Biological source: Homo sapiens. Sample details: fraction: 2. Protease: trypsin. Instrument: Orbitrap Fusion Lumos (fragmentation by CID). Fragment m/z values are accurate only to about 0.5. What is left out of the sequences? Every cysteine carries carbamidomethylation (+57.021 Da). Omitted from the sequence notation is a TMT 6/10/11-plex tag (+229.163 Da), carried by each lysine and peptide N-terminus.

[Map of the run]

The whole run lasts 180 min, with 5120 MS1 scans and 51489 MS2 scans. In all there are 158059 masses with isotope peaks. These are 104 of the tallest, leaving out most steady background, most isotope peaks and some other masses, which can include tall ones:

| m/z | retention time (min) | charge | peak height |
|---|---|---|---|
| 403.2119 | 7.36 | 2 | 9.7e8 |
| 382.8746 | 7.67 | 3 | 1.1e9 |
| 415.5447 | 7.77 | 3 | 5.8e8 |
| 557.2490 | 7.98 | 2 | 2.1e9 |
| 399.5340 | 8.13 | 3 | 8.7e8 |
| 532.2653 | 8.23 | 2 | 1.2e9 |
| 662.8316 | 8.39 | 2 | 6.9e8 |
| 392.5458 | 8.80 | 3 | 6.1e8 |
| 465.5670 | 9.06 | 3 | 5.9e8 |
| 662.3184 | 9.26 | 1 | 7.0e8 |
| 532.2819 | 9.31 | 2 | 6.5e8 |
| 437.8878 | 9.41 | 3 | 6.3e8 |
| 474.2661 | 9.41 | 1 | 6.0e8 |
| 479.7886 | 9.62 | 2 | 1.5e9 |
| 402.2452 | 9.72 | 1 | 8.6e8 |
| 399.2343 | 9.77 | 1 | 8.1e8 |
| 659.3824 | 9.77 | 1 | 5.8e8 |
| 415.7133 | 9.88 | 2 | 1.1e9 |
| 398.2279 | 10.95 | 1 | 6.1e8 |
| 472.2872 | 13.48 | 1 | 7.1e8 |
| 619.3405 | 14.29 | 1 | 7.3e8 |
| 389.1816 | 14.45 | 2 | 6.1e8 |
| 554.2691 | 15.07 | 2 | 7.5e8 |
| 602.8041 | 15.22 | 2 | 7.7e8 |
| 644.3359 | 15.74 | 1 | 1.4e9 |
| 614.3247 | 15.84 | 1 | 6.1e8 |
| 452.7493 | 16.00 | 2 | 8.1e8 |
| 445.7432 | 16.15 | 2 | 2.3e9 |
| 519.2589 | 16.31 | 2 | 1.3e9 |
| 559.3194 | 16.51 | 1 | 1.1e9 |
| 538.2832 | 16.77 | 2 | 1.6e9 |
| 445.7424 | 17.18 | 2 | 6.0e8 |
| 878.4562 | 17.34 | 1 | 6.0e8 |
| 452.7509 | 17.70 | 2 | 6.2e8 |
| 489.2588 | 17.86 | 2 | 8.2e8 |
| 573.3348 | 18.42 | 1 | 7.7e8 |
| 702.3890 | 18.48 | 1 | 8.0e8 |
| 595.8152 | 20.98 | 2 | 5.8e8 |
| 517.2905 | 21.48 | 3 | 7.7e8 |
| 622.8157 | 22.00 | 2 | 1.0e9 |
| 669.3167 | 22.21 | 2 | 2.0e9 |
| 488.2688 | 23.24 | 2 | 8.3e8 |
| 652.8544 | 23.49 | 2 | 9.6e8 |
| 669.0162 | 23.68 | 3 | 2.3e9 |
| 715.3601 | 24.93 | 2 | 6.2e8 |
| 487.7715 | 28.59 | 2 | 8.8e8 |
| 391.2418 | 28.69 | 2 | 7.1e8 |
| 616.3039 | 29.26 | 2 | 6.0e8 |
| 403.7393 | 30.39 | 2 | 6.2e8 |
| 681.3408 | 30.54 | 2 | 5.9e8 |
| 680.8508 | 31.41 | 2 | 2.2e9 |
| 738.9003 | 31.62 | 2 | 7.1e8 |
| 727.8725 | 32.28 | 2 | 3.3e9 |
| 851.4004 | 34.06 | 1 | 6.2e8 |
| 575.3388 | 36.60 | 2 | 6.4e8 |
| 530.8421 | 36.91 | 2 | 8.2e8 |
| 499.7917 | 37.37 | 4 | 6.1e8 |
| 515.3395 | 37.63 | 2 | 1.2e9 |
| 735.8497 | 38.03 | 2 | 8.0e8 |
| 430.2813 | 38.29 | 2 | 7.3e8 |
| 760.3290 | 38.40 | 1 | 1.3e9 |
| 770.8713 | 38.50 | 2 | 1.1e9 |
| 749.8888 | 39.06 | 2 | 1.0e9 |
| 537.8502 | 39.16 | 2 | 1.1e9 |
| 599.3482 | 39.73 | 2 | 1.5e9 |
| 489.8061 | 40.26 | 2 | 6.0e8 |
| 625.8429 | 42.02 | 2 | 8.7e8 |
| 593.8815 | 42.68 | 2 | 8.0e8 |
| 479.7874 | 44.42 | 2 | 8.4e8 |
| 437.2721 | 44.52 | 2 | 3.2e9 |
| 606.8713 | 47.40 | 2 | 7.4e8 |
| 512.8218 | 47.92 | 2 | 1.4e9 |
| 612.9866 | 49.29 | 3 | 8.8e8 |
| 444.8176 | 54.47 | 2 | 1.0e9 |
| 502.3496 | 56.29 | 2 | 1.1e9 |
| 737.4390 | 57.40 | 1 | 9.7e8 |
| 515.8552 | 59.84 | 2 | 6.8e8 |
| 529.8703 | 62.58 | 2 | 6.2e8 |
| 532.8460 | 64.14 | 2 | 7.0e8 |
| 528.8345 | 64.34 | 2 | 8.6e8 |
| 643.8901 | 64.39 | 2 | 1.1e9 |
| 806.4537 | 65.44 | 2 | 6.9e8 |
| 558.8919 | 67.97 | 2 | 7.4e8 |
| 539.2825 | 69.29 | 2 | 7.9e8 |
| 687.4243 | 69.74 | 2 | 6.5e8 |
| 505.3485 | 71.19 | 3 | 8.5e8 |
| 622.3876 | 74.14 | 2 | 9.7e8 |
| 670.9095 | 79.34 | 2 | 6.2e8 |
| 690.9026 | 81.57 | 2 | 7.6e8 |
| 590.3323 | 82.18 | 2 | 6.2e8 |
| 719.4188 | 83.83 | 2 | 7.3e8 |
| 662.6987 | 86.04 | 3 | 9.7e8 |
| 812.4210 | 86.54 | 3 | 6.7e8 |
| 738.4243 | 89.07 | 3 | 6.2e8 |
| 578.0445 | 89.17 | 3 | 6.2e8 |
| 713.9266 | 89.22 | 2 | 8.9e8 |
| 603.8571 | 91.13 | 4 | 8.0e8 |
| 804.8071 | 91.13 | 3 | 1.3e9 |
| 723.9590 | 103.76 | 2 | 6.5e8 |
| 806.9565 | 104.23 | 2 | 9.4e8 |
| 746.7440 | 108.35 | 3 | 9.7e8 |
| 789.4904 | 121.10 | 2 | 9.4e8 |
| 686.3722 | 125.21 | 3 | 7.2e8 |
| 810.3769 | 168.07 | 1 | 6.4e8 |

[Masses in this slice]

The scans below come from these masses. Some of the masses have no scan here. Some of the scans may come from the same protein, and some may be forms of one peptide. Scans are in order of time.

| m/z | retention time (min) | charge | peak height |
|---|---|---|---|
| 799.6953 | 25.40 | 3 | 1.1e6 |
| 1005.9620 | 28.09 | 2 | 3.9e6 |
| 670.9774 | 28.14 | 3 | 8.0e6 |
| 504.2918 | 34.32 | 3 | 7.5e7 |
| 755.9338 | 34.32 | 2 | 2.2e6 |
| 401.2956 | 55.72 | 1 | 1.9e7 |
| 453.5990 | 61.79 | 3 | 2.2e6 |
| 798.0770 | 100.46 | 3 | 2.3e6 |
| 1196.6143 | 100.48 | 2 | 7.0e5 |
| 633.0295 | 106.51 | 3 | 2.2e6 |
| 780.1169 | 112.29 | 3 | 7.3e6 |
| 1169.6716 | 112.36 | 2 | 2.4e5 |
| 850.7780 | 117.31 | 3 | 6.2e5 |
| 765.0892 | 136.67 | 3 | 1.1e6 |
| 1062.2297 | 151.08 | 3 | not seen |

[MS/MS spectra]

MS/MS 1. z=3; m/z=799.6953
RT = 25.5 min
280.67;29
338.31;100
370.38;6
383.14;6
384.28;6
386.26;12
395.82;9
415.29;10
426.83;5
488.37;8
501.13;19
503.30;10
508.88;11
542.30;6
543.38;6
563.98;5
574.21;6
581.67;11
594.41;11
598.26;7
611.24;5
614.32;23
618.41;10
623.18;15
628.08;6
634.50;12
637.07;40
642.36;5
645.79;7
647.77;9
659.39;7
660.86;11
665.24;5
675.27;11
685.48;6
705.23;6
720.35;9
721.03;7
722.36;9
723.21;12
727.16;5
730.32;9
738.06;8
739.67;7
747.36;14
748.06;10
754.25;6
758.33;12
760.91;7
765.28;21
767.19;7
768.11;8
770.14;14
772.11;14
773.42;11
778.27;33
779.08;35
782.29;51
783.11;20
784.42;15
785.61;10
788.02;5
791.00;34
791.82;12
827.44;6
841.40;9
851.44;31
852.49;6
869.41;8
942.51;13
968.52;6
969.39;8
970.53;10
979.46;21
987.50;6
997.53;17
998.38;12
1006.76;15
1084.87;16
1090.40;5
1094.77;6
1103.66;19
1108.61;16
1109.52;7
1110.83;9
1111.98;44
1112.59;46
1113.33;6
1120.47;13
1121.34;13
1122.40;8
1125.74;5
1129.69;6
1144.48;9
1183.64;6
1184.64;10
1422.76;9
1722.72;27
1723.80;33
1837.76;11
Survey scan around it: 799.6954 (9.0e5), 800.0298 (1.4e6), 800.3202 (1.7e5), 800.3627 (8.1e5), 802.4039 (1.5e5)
Best hit: ETYVEQEQGENAN(deam)DRNDR [95%]
From: Exosome complex exonuclease RRP44 (DIS3, Q9Y2L1)
Assignments: 338.31 -> y5^2+ | 1111.98 -> b17^2+ | 1723.80 -> b13 M+1 | 851.44 -> b5 | 280.67 -> y4^2+ | 1722.72 -> b13 | 979.46 -> b6 | 997.53 -> b15^2+ | 1108.61 -> b7 | 623.18 -> b3 | 1837.76 -> b14 | 675.27 -> y5 | 581.67 -> y10^2+ | 647.77 -> b9^2+ | 1422.76 -> b10 | 395.82 -> y6^2+ | 1144.48 -> y10-NH3 | 722.36 -> b4 | 488.37 -> y8^2+ | 969.39 -> y16^2+ | 1109.52 -> b7 M+1 | 542.30 -> y4-H2O | 852.49 -> b5 M+1

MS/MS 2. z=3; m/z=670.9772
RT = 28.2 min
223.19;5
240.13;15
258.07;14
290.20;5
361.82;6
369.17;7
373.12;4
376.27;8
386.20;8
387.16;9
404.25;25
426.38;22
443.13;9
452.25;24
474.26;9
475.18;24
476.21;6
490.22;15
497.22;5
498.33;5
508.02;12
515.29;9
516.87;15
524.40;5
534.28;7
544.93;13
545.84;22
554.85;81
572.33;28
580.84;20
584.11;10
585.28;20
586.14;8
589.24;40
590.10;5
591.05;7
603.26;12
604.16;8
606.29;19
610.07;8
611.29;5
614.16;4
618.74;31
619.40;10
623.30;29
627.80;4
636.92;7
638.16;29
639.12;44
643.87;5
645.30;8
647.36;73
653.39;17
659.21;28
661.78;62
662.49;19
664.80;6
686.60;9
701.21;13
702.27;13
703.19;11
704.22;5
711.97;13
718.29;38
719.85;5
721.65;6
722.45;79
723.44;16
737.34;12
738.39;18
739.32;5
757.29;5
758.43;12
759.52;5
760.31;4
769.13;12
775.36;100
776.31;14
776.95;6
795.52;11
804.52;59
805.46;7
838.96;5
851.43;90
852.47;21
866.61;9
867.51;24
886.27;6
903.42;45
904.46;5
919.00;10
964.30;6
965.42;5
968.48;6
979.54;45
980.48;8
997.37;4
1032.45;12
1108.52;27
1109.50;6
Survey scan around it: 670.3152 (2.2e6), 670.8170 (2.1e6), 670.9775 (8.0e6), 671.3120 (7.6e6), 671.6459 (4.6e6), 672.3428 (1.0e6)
Relative to scan 1, this peptide measures about 386.15 Da lighter. Shared peaks include that scan's b3, b4, b5, b6, b7 and b9^2+. Shifted by that mass, divided by the ion's charge: scan 1's b15^2+ to 804.52 (b12^2+ here), b17^2+ to 919.00 (b14^2+ here).
Best hit: ETYVEQEQGENANDR [99%]
From: Exosome complex exonuclease RRP44 (DIS3, Q9Y2L1)
Assignments: 775.36 -> y7 | 851.43 -> b5 | 554.85 -> b7^2+ | 722.45 -> b4 | 647.36 -> b9^2+ | 804.52 -> b12^2+ | 903.42 -> y8 | 979.54 -> b6 | 589.24 -> y5 | 718.29 -> y6 | 618.74 -> b8^2+ | 623.30 -> b3 | 1108.52 -> b7 | 404.25 -> y3 | 475.18 -> y4 | 452.25 -> y8^2+ | 852.47 -> b5 M+1 | 580.84 -> y10^2+ | 723.44 -> b4 M+1 | 516.87 -> y9^2+ | 711.97 -> b10^2+ | 1032.45 -> y9 | 769.13 -> b11^2+ | 795.52 -> b12-H2O^2+ | 919.00 -> b14^2+ | 387.16 -> y3-NH3 | 980.48 -> b6 M+1 | 645.30 -> y11^2+ | 386.20 -> y3-H2O | 1109.50 -> b7 M+1 | 476.21 -> y4 M+1 | 904.46 -> y8 M+1 | 290.20 -> y2 | 757.29 -> y7-H2O | 590.10 -> y5 M+1

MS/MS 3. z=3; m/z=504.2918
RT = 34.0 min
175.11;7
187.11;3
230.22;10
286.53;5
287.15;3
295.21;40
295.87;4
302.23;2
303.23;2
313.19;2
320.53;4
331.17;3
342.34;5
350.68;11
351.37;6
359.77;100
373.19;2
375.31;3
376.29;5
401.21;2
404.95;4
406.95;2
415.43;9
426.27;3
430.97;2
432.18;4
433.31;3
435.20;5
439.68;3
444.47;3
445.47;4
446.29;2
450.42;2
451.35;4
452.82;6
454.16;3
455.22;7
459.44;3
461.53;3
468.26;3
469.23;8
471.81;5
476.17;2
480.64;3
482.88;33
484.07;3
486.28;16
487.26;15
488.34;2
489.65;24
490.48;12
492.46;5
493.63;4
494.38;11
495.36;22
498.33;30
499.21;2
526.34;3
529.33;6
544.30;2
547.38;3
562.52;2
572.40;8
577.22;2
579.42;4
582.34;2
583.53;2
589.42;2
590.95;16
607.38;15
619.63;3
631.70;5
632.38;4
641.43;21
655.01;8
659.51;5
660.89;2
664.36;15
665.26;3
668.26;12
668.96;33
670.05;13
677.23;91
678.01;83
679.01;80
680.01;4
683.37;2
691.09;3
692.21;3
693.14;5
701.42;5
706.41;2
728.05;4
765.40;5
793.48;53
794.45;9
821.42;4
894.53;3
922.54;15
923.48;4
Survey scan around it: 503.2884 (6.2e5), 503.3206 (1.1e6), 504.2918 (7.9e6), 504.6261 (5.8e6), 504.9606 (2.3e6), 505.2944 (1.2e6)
Best hit: TYLGEEGKR [99%]
From: N-terminal Xaa-Pro-Lys N-methyltransferase 1 (NTMT1, Q9BV86)
Assignments: 359.77 -> y4^2+ | 793.48 -> b5 | 295.21 -> y3^2+ | 668.96 -> b8^2+ | 498.33 -> precursor-H2O^3+ | 590.95 -> y8^2+ | 922.54 -> b6 | 664.36 -> b4 | 607.38 -> b3 | 494.38 -> b2 | 794.45 -> b5 M+1 | 415.43 -> y5-H2O^2+ | 175.11 -> y1 | 579.42 -> a3 | 923.48 -> b6 M+1 | 331.17 -> b1 | 665.26 -> b4 M+1 | 303.23 -> a1

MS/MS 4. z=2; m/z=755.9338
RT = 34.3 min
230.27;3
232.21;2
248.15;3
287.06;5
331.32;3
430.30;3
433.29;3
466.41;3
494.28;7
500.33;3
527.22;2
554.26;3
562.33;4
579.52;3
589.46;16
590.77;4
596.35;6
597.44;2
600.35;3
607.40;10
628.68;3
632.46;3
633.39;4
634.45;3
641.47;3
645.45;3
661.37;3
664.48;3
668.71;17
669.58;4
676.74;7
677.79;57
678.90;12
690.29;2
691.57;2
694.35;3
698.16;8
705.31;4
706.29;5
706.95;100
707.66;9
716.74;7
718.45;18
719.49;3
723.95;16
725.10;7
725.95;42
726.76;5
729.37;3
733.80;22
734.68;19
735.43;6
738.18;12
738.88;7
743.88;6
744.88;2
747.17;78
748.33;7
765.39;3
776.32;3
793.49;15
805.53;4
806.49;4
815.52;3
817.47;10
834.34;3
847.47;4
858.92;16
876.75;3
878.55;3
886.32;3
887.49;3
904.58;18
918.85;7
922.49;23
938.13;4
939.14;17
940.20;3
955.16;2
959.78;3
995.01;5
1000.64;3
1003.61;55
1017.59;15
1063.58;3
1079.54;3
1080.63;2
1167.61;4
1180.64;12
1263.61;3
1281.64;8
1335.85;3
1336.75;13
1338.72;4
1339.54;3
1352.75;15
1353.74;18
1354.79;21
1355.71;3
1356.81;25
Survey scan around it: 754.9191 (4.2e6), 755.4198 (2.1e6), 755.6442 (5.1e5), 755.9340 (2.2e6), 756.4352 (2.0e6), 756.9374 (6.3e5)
Same neutral mass as scan 3, at another charge and at about the same time. Shared peaks include scan 3's b1, b2, b3, b4, b5 and b6.
Best hit: TYLGEEGKR [99%]
From: N-terminal Xaa-Pro-Lys N-methyltransferase 1 (NTMT1, Q9BV86)
Assignments: 747.17 -> precursor-H2O^2+ | 922.49 -> b6 | 904.58 -> y6 | 718.45 -> y4 | 589.46 -> y3 or b3-H2O | 1017.59 -> y7 | 793.49 -> b5 | 1336.75 -> b8 | 1180.64 -> y8 | 607.40 -> b3 | 494.28 -> b2 | 847.47 -> y5 | 331.32 -> b1 | 1000.64 -> y7-NH3 | 664.48 -> b4 | 887.49 -> y6-NH3 | 719.49 -> y4 M+1

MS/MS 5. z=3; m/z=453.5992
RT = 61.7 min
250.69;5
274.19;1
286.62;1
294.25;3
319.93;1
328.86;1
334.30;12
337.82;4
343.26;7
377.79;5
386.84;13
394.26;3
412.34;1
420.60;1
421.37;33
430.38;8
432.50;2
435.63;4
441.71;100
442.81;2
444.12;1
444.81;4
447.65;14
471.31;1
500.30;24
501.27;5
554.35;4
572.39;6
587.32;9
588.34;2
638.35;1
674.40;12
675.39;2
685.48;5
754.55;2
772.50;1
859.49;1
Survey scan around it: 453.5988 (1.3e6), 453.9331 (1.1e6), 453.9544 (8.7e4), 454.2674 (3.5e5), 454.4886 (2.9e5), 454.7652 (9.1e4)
Best hit: GALTLSSPEVR [99%]
From: Exosome complex exonuclease RRP44 (DIS3, Q9Y2L1)
Assignments: 421.37 -> b7-H2O^2+ | 500.30 -> y4 | 447.65 -> precursor-H2O^3+ | 386.84 -> b6^2+ | 674.40 -> y6 | 334.30 -> b5-H2O^2+ | 587.32 -> y5 | 430.38 -> b7^2+ | 343.26 -> b5^2+ | 572.39 -> b4 | 685.48 -> b5 | 250.69 -> y4^2+ | 377.79 -> b6-H2O^2+ | 337.82 -> y6^2+ | 444.81 -> y8^2+ | 554.35 -> b4-H2O | 294.25 -> y5^2+ | 394.26 -> y7^2+ | 675.39 -> y6 M+1 | 588.34 -> y5 M+1 | 859.49 -> b7 | 772.50 -> b6

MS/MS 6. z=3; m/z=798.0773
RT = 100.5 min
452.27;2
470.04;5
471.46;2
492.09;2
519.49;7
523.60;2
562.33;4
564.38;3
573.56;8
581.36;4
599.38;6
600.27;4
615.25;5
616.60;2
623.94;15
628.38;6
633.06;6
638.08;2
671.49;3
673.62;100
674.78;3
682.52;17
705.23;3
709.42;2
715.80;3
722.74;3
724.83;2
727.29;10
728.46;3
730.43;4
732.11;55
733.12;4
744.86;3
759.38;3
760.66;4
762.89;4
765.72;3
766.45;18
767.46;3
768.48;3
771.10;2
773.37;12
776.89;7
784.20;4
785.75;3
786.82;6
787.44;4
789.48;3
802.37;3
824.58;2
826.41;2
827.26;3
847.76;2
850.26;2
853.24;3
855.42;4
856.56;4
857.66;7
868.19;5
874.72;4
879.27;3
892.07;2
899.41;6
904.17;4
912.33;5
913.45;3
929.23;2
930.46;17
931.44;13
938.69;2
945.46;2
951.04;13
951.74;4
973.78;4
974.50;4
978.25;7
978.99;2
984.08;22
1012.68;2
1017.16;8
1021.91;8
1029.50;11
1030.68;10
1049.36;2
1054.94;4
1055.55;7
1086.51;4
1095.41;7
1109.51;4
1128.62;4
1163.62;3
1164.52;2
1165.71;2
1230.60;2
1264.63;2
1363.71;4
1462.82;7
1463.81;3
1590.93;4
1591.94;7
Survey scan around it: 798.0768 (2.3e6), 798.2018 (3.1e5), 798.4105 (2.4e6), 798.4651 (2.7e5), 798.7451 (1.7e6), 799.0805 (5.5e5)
Best hit: QLSLGQGSYTVVQPGDSLEQG [90%]
From: FERM domain-containing protein 8 (FRMD8, Q9BZ67)
Assignments: 673.62 -> b11-H2O^2+ | 732.11 -> b12^2+ | 682.52 -> b11^2+ | 930.46 -> y9 | 623.94 -> b10-H2O^2+ | 1029.50 -> y10 | 1462.82 -> b12 | 1363.71 -> b11 | 1590.93 -> b13 | 1128.62 -> y11 | 1463.81 -> b12 M+1 | 802.37 -> y8 | 1163.62 -> b9 | 705.23 -> y7 | 671.49 -> b4 | 1164.52 -> b9 M+1 | 1264.63 -> b10

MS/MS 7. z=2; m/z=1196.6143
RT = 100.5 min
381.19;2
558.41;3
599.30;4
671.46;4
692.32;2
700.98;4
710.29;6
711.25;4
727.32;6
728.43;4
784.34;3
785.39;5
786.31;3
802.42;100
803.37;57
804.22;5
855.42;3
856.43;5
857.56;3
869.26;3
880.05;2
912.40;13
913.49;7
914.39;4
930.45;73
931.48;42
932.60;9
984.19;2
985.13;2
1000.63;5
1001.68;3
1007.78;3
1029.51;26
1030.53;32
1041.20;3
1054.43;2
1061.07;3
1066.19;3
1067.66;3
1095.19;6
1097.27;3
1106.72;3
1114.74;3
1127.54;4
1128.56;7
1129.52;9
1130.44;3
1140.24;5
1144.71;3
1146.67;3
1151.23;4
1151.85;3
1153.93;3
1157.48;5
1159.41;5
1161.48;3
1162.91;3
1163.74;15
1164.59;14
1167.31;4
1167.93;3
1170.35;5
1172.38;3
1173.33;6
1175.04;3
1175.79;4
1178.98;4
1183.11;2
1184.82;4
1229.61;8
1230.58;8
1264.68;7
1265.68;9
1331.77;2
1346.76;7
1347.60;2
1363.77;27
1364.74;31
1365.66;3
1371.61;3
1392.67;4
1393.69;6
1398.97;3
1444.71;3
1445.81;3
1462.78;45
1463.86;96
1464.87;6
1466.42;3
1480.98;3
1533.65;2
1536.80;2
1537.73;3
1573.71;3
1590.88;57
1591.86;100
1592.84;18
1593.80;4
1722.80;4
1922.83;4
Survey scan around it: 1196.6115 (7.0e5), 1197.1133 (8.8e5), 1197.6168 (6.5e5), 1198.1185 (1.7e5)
Same neutral mass as scan 6, at another charge and at about the same time. The peaks in common include scan 6's b10, b11, b12, b13, y8, y9, y10 and y11.
Best hit: QLSLGQGSYTVVQPGDSLEQG [99%]
From: FERM domain-containing protein 8 (FRMD8, Q9BZ67)
Assignments: 802.42 -> y8 | 930.45 -> y9 | 803.37 -> y8 M+1 | 1590.88 -> b13 | 1462.78 -> b12 | 931.48 -> y9 M+1 | 1363.77 -> b11 | 1029.51 -> y10 | 1163.74 -> b9 | 912.40 -> y9-H2O | 1229.61 -> y12 | 1264.68 -> b10 | 1128.56 -> y11 | 1346.76 -> b11-NH3 | 1000.63 -> b8 | 785.39 -> y8-NH3 | 856.43 -> b6 | 1392.67 -> y13 | 671.46 -> b4 | 728.43 -> b5 | 784.34 -> y8-H2O | 1445.81 -> b12-NH3 | 1001.68 -> b8 M+1 | 1146.67 -> b9-NH3 | 558.41 -> b3 | 857.56 -> b6 M+1 | 786.31 -> y8-NH3 M+1 | 1537.73 -> y15 M+1 | 1347.60 -> b11-NH3 M+1 | 1536.80 -> y15

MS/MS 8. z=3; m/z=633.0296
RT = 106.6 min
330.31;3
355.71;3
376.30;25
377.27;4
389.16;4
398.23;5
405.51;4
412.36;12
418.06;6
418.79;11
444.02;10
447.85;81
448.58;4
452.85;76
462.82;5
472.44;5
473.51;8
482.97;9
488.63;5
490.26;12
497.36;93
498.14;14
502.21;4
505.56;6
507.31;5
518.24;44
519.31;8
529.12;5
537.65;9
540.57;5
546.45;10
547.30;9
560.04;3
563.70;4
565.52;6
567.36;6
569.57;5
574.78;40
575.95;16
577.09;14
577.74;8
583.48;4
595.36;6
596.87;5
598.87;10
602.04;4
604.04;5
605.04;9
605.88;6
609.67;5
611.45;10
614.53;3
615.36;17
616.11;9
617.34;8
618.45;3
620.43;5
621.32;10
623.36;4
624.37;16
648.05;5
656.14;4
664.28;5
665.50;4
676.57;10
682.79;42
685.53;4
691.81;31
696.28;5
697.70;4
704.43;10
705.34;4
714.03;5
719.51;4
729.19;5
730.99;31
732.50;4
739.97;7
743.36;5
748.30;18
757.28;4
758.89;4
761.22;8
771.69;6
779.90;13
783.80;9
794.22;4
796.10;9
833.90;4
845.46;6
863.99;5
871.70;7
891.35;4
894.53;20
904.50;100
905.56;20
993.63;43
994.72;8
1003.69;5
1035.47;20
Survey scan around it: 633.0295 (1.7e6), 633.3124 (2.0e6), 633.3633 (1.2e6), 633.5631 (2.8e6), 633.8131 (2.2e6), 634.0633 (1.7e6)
Best hit: TPQGPLAVPMWNK [99%]
From: Inhibitor of Bruton tyrosine kinase (IBTK, Q9P2D0)
Assignments: 904.50 -> y5 | 497.36 -> b8^2+ | 447.85 -> b7^2+ | 452.85 -> y5^2+ | 993.63 -> b8 | 376.30 -> y1 | 894.53 -> b7 | 905.56 -> y5 M+1 | 490.26 -> y2 | 412.36 -> b6^2+ | 611.45 -> b10^2+ | 704.43 -> b11^2+ | 994.72 -> b8 M+1 | 595.36 -> b4-H2O | 377.27 -> y1 M+1

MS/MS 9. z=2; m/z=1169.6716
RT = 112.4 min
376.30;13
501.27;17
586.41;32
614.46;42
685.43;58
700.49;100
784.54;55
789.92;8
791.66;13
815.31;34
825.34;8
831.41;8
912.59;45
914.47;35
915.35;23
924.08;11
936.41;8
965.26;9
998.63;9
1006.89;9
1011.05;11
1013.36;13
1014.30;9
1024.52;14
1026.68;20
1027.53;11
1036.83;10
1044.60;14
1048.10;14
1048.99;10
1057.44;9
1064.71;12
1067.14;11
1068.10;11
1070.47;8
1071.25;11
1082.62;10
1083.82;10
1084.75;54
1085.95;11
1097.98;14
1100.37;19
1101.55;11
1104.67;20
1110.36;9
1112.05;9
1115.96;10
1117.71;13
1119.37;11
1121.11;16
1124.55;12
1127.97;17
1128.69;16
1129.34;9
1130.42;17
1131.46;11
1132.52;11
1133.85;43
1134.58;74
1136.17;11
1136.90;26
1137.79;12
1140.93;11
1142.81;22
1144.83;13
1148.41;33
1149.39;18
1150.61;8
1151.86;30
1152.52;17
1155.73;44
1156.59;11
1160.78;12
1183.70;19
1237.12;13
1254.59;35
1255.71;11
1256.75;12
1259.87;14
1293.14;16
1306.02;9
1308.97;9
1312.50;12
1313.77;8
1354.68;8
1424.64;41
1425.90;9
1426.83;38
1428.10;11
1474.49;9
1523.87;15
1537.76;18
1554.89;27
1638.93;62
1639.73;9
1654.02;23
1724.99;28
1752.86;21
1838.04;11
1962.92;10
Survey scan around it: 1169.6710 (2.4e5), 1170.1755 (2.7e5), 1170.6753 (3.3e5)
Best hit: AAELAVQNEVGLVDNPLK [99%]
From: DnaJ homolog subfamily C member 17 (DNAJC17, Q9NVM6)
Assignments: 700.49 -> y4 | 1638.93 -> b14 | 685.43 -> b5 | 784.54 -> b6 | 1084.75 -> y8 | 912.59 -> b7 | 1155.73 -> b9 | 614.46 -> b4 | 1424.64 -> b12 | 1426.83 -> y11 | 1254.59 -> b10 | 914.47 -> y6 | 815.31 -> y5 | 586.41 -> y3 | 1724.99 -> y14 | 1554.89 -> y12 | 1654.02 -> y13 | 915.35 -> y6 M+1 | 1752.86 -> b15 | 1026.68 -> b8 | 1183.70 -> y9 | 501.27 -> b3 | 1523.87 -> b13 | 376.30 -> y1 | 1160.78 -> precursor-H2O^2+ | 1255.71 -> b10 M+1 | 1156.59 -> b9 M+1 | 1838.04 -> y15 | 1085.95 -> y8 M+1 | 1962.92 -> b17 | 998.63 -> a8

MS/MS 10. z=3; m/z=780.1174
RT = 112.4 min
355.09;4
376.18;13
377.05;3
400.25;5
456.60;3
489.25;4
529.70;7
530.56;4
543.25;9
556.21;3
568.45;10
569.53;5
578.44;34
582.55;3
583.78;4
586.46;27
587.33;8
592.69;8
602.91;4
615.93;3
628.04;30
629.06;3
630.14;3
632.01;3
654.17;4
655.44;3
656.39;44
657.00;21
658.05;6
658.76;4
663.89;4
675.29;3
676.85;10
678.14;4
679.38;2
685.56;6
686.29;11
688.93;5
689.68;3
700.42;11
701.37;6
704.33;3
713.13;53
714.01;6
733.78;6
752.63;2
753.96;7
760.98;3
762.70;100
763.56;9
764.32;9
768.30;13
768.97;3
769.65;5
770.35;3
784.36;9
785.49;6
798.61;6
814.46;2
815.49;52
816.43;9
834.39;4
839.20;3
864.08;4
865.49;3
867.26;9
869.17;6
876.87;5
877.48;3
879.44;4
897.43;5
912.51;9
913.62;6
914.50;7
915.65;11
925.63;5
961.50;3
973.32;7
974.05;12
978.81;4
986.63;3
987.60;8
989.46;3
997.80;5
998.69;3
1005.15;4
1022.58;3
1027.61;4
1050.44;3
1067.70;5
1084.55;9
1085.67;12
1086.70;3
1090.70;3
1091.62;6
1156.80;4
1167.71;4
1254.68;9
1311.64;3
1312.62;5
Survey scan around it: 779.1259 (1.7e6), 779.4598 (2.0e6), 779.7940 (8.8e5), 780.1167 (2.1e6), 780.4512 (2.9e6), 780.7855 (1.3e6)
Same neutral mass as scan 9, in a different charge state and at about the same time. Recurring here: scan 9's b7, b10, y1, y3, y4, y5, y6 and y8.
Best hit: AAELAVQNEVGLVDNPLK [99%]
From: DnaJ homolog subfamily C member 17 (DNAJC17, Q9NVM6)
Assignments: 762.70 -> b13^2+ | 713.13 -> b12^2+ | 815.49 -> y5 | 656.39 -> b11^2+ | 578.44 -> b9^2+ | 628.04 -> b10^2+ | 586.46 -> y3 | 657.00 -> y10^2+ | 376.18 -> y1 | 700.42 -> y4 | 568.45 -> y3-H2O | 816.43 -> y5 M+1 | 784.36 -> b6 | 1084.55 -> y8 | 543.25 -> y8^2+ | 1254.68 -> b10 | 912.51 -> b7 | 587.33 -> y3 M+1 | 914.50 -> y6 | 701.37 -> y4 M+1 | 785.49 -> b6 M+1 | 913.62 -> b7 M+1 | 1027.61 -> y7 | 489.25 -> y2 | 1311.64 -> b11 | 377.05 -> y1 M+1

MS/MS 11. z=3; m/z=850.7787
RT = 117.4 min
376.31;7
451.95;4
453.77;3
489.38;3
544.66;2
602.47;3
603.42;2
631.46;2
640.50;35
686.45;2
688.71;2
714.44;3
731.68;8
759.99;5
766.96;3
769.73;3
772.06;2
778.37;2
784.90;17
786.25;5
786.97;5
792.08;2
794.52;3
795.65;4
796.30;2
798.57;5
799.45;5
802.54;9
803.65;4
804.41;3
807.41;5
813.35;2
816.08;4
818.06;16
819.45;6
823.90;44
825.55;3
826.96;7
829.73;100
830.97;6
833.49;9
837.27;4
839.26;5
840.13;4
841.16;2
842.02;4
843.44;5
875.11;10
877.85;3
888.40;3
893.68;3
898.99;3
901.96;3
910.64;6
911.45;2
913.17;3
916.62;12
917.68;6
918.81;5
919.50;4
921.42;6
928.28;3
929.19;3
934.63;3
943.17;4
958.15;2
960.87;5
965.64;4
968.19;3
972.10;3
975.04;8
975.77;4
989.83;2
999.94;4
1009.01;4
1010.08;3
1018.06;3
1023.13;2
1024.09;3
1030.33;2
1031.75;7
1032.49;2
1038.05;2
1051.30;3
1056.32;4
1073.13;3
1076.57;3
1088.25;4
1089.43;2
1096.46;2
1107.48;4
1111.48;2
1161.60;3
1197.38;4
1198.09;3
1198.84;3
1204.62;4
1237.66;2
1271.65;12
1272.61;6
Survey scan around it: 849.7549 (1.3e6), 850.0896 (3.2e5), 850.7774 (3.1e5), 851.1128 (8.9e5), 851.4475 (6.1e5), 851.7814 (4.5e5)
Best hit: LAFSCIWEM(ox)NHNAEILK [99%]
From: Exosome complex exonuclease RRP44 (DIS3, Q9Y2L1)
Assignments: 818.06 -> b11^2+ | 916.62 -> y6 | 875.11 -> b12^2+ | 802.54 -> y5 | 731.68 -> y4 | 975.04 -> b14^2+ | 376.31 -> y1 | 917.68 -> y6 M+1 | 803.65 -> y5 M+1 | 489.38 -> y2 | 602.47 -> y3

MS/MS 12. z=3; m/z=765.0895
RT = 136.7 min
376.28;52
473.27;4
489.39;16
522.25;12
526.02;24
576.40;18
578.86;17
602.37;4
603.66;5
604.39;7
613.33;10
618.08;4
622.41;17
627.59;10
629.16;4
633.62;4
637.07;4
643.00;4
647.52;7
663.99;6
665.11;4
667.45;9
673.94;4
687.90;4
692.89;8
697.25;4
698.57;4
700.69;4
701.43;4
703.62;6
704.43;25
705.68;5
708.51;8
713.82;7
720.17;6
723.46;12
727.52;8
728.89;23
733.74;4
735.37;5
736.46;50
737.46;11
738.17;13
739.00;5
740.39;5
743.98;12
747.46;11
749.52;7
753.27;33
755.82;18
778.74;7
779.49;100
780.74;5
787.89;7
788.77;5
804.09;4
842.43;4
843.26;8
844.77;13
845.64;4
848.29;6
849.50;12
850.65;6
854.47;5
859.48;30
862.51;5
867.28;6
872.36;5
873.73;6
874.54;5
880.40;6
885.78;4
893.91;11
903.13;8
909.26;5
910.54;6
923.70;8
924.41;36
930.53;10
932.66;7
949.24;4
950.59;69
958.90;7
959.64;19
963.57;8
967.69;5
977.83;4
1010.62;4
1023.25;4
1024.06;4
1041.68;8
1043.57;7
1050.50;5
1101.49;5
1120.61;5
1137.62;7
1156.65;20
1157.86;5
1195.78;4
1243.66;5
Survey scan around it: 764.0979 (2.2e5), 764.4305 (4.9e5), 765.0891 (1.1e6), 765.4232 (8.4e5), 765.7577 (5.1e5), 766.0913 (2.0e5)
Best hit: IDM(ox)VPELLSSNLCSLK [99%]
From: Exosome complex exonuclease RRP44 (DIS3, Q9Y2L1)
Assignments: 779.49 -> b12^2+ | 950.59 -> b15-H2O^2+ | 376.28 -> y1 | 736.46 -> y4 | 859.48 -> b13^2+ | 704.43 -> b4 | 526.02 -> y7^2+ | 1156.65 -> b8 | 959.64 -> b15^2+ | 576.40 -> y3 | 622.41 -> b9^2+ | 578.86 -> b8^2+ | 489.39 -> y2 | 738.17 -> y11-H2O^2+ | 522.25 -> b7^2+ | 849.50 -> y5 | 893.91 -> b14-H2O^2+ | 737.46 -> y4 M+1 | 930.53 -> b6 | 613.33 -> b9-H2O^2+ | 963.57 -> y6 | 1137.62 -> y8 | 1043.57 -> b7 | 850.65 -> y5 M+1 | 1243.66 -> b9 | 1050.50 -> y7

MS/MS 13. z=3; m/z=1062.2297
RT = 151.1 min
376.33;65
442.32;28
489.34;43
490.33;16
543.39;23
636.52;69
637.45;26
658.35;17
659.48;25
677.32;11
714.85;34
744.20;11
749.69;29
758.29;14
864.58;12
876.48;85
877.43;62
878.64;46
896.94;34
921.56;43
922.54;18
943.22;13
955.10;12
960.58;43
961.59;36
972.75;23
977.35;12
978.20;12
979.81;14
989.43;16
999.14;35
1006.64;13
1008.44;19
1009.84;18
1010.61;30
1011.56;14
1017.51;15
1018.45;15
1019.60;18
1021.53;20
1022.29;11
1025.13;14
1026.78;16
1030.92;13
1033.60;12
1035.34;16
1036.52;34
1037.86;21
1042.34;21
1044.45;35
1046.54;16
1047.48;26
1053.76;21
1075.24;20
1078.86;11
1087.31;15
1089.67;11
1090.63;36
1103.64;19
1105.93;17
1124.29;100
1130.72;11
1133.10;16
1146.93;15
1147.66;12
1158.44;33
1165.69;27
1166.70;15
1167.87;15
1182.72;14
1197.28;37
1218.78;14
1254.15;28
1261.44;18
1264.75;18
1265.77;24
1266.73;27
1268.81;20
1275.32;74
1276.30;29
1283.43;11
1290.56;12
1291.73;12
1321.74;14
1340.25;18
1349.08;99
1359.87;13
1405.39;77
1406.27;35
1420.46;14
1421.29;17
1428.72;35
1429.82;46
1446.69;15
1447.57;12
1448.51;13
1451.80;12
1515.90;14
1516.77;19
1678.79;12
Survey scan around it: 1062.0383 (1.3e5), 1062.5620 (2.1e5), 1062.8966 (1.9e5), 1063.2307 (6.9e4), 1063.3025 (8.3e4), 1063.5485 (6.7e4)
Best hit: VITPYQDGPDISYLEVEDGDIFLK [99%]
From: Inhibitor of Bruton tyrosine kinase (IBTK, Q9P2D0)
Assignments: 1349.08 -> b22^2+ | 1405.39 -> b23^2+ | 1275.32 -> b21^2+ | 636.52 -> y3 | 376.33 -> y1 | 921.56 -> y6 | 489.34 -> y2 | 1428.72 -> b11 or y23^2+ | 1036.52 -> y7 | 896.94 -> b14^2+ | 1010.61 -> b16^2+ | 442.32 -> b2 | 1165.69 -> y8 | 637.45 -> y3 M+1 | 543.39 -> b3 | 1075.24 -> b17^2+ | 1103.64 -> b8 | 1264.75 -> y9 | 922.54 -> y6 M+1 | 1019.60 -> y7-NH3 | 490.33 -> y2 M+1 | 1046.54 -> b7 | 1166.70 -> y8 M+1 | 1182.72 -> y19-H2O^2+ or b9-H2O | 1218.78 -> b20^2+ | 758.29 -> b12^2+ | 1321.74 -> y21^2+ | 1515.90 -> b12 | 864.58 -> y5 | 1678.79 -> b13 | 1147.66 -> y8-H2O

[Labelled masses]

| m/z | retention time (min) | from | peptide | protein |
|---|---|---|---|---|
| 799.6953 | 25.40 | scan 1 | ETYVEQEQGENAN(deam)DRNDR | DIS3 |
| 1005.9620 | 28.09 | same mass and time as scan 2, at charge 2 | ETYVEQEQGENANDR | DIS3 |
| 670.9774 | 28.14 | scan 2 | ETYVEQEQGENANDR | DIS3 |
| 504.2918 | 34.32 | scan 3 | TYLGEEGKR | NTMT1 |
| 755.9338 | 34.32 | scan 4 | TYLGEEGKR | NTMT1 |
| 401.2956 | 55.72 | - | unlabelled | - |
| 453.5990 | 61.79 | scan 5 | GALTLSSPEVR | DIS3 |
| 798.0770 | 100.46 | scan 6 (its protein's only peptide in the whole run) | QLSLGQGSYTVVQPGDSLEQG | FRMD8 (rests on one peptide) |
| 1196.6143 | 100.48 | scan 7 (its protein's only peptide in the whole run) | QLSLGQGSYTVVQPGDSLEQG | FRMD8 (rests on one peptide) |
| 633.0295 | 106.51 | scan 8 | TPQGPLAVPMWNK | IBTK |
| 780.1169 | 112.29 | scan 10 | AAELAVQNEVGLVDNPLK | DNAJC17 |
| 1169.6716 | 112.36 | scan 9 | AAELAVQNEVGLVDNPLK | DNAJC17 |
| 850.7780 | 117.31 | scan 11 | LAFSCIWEM(ox)NHNAEILK | DIS3 |
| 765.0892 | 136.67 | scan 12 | IDM(ox)VPELLSSNLCSLK | DIS3 |
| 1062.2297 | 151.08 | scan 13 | VITPYQDGPDISYLEVEDGDIFLK | IBTK |

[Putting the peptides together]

- Scans 1, 2, 5, 11 and 12: 5 peptides of Exosome complex exonuclease RRP44 (DIS3, Q9Y2L1). These scans cover residues 130-147, 537-552, 558-574 and 628-638 of its 958 residues.
- Scans 8 and 13: 2 peptides of Inhibitor of Bruton tyrosine kinase (IBTK, Q9P2D0). These scans cover residues 938-961 and 1338-1350 of its 1353 residues.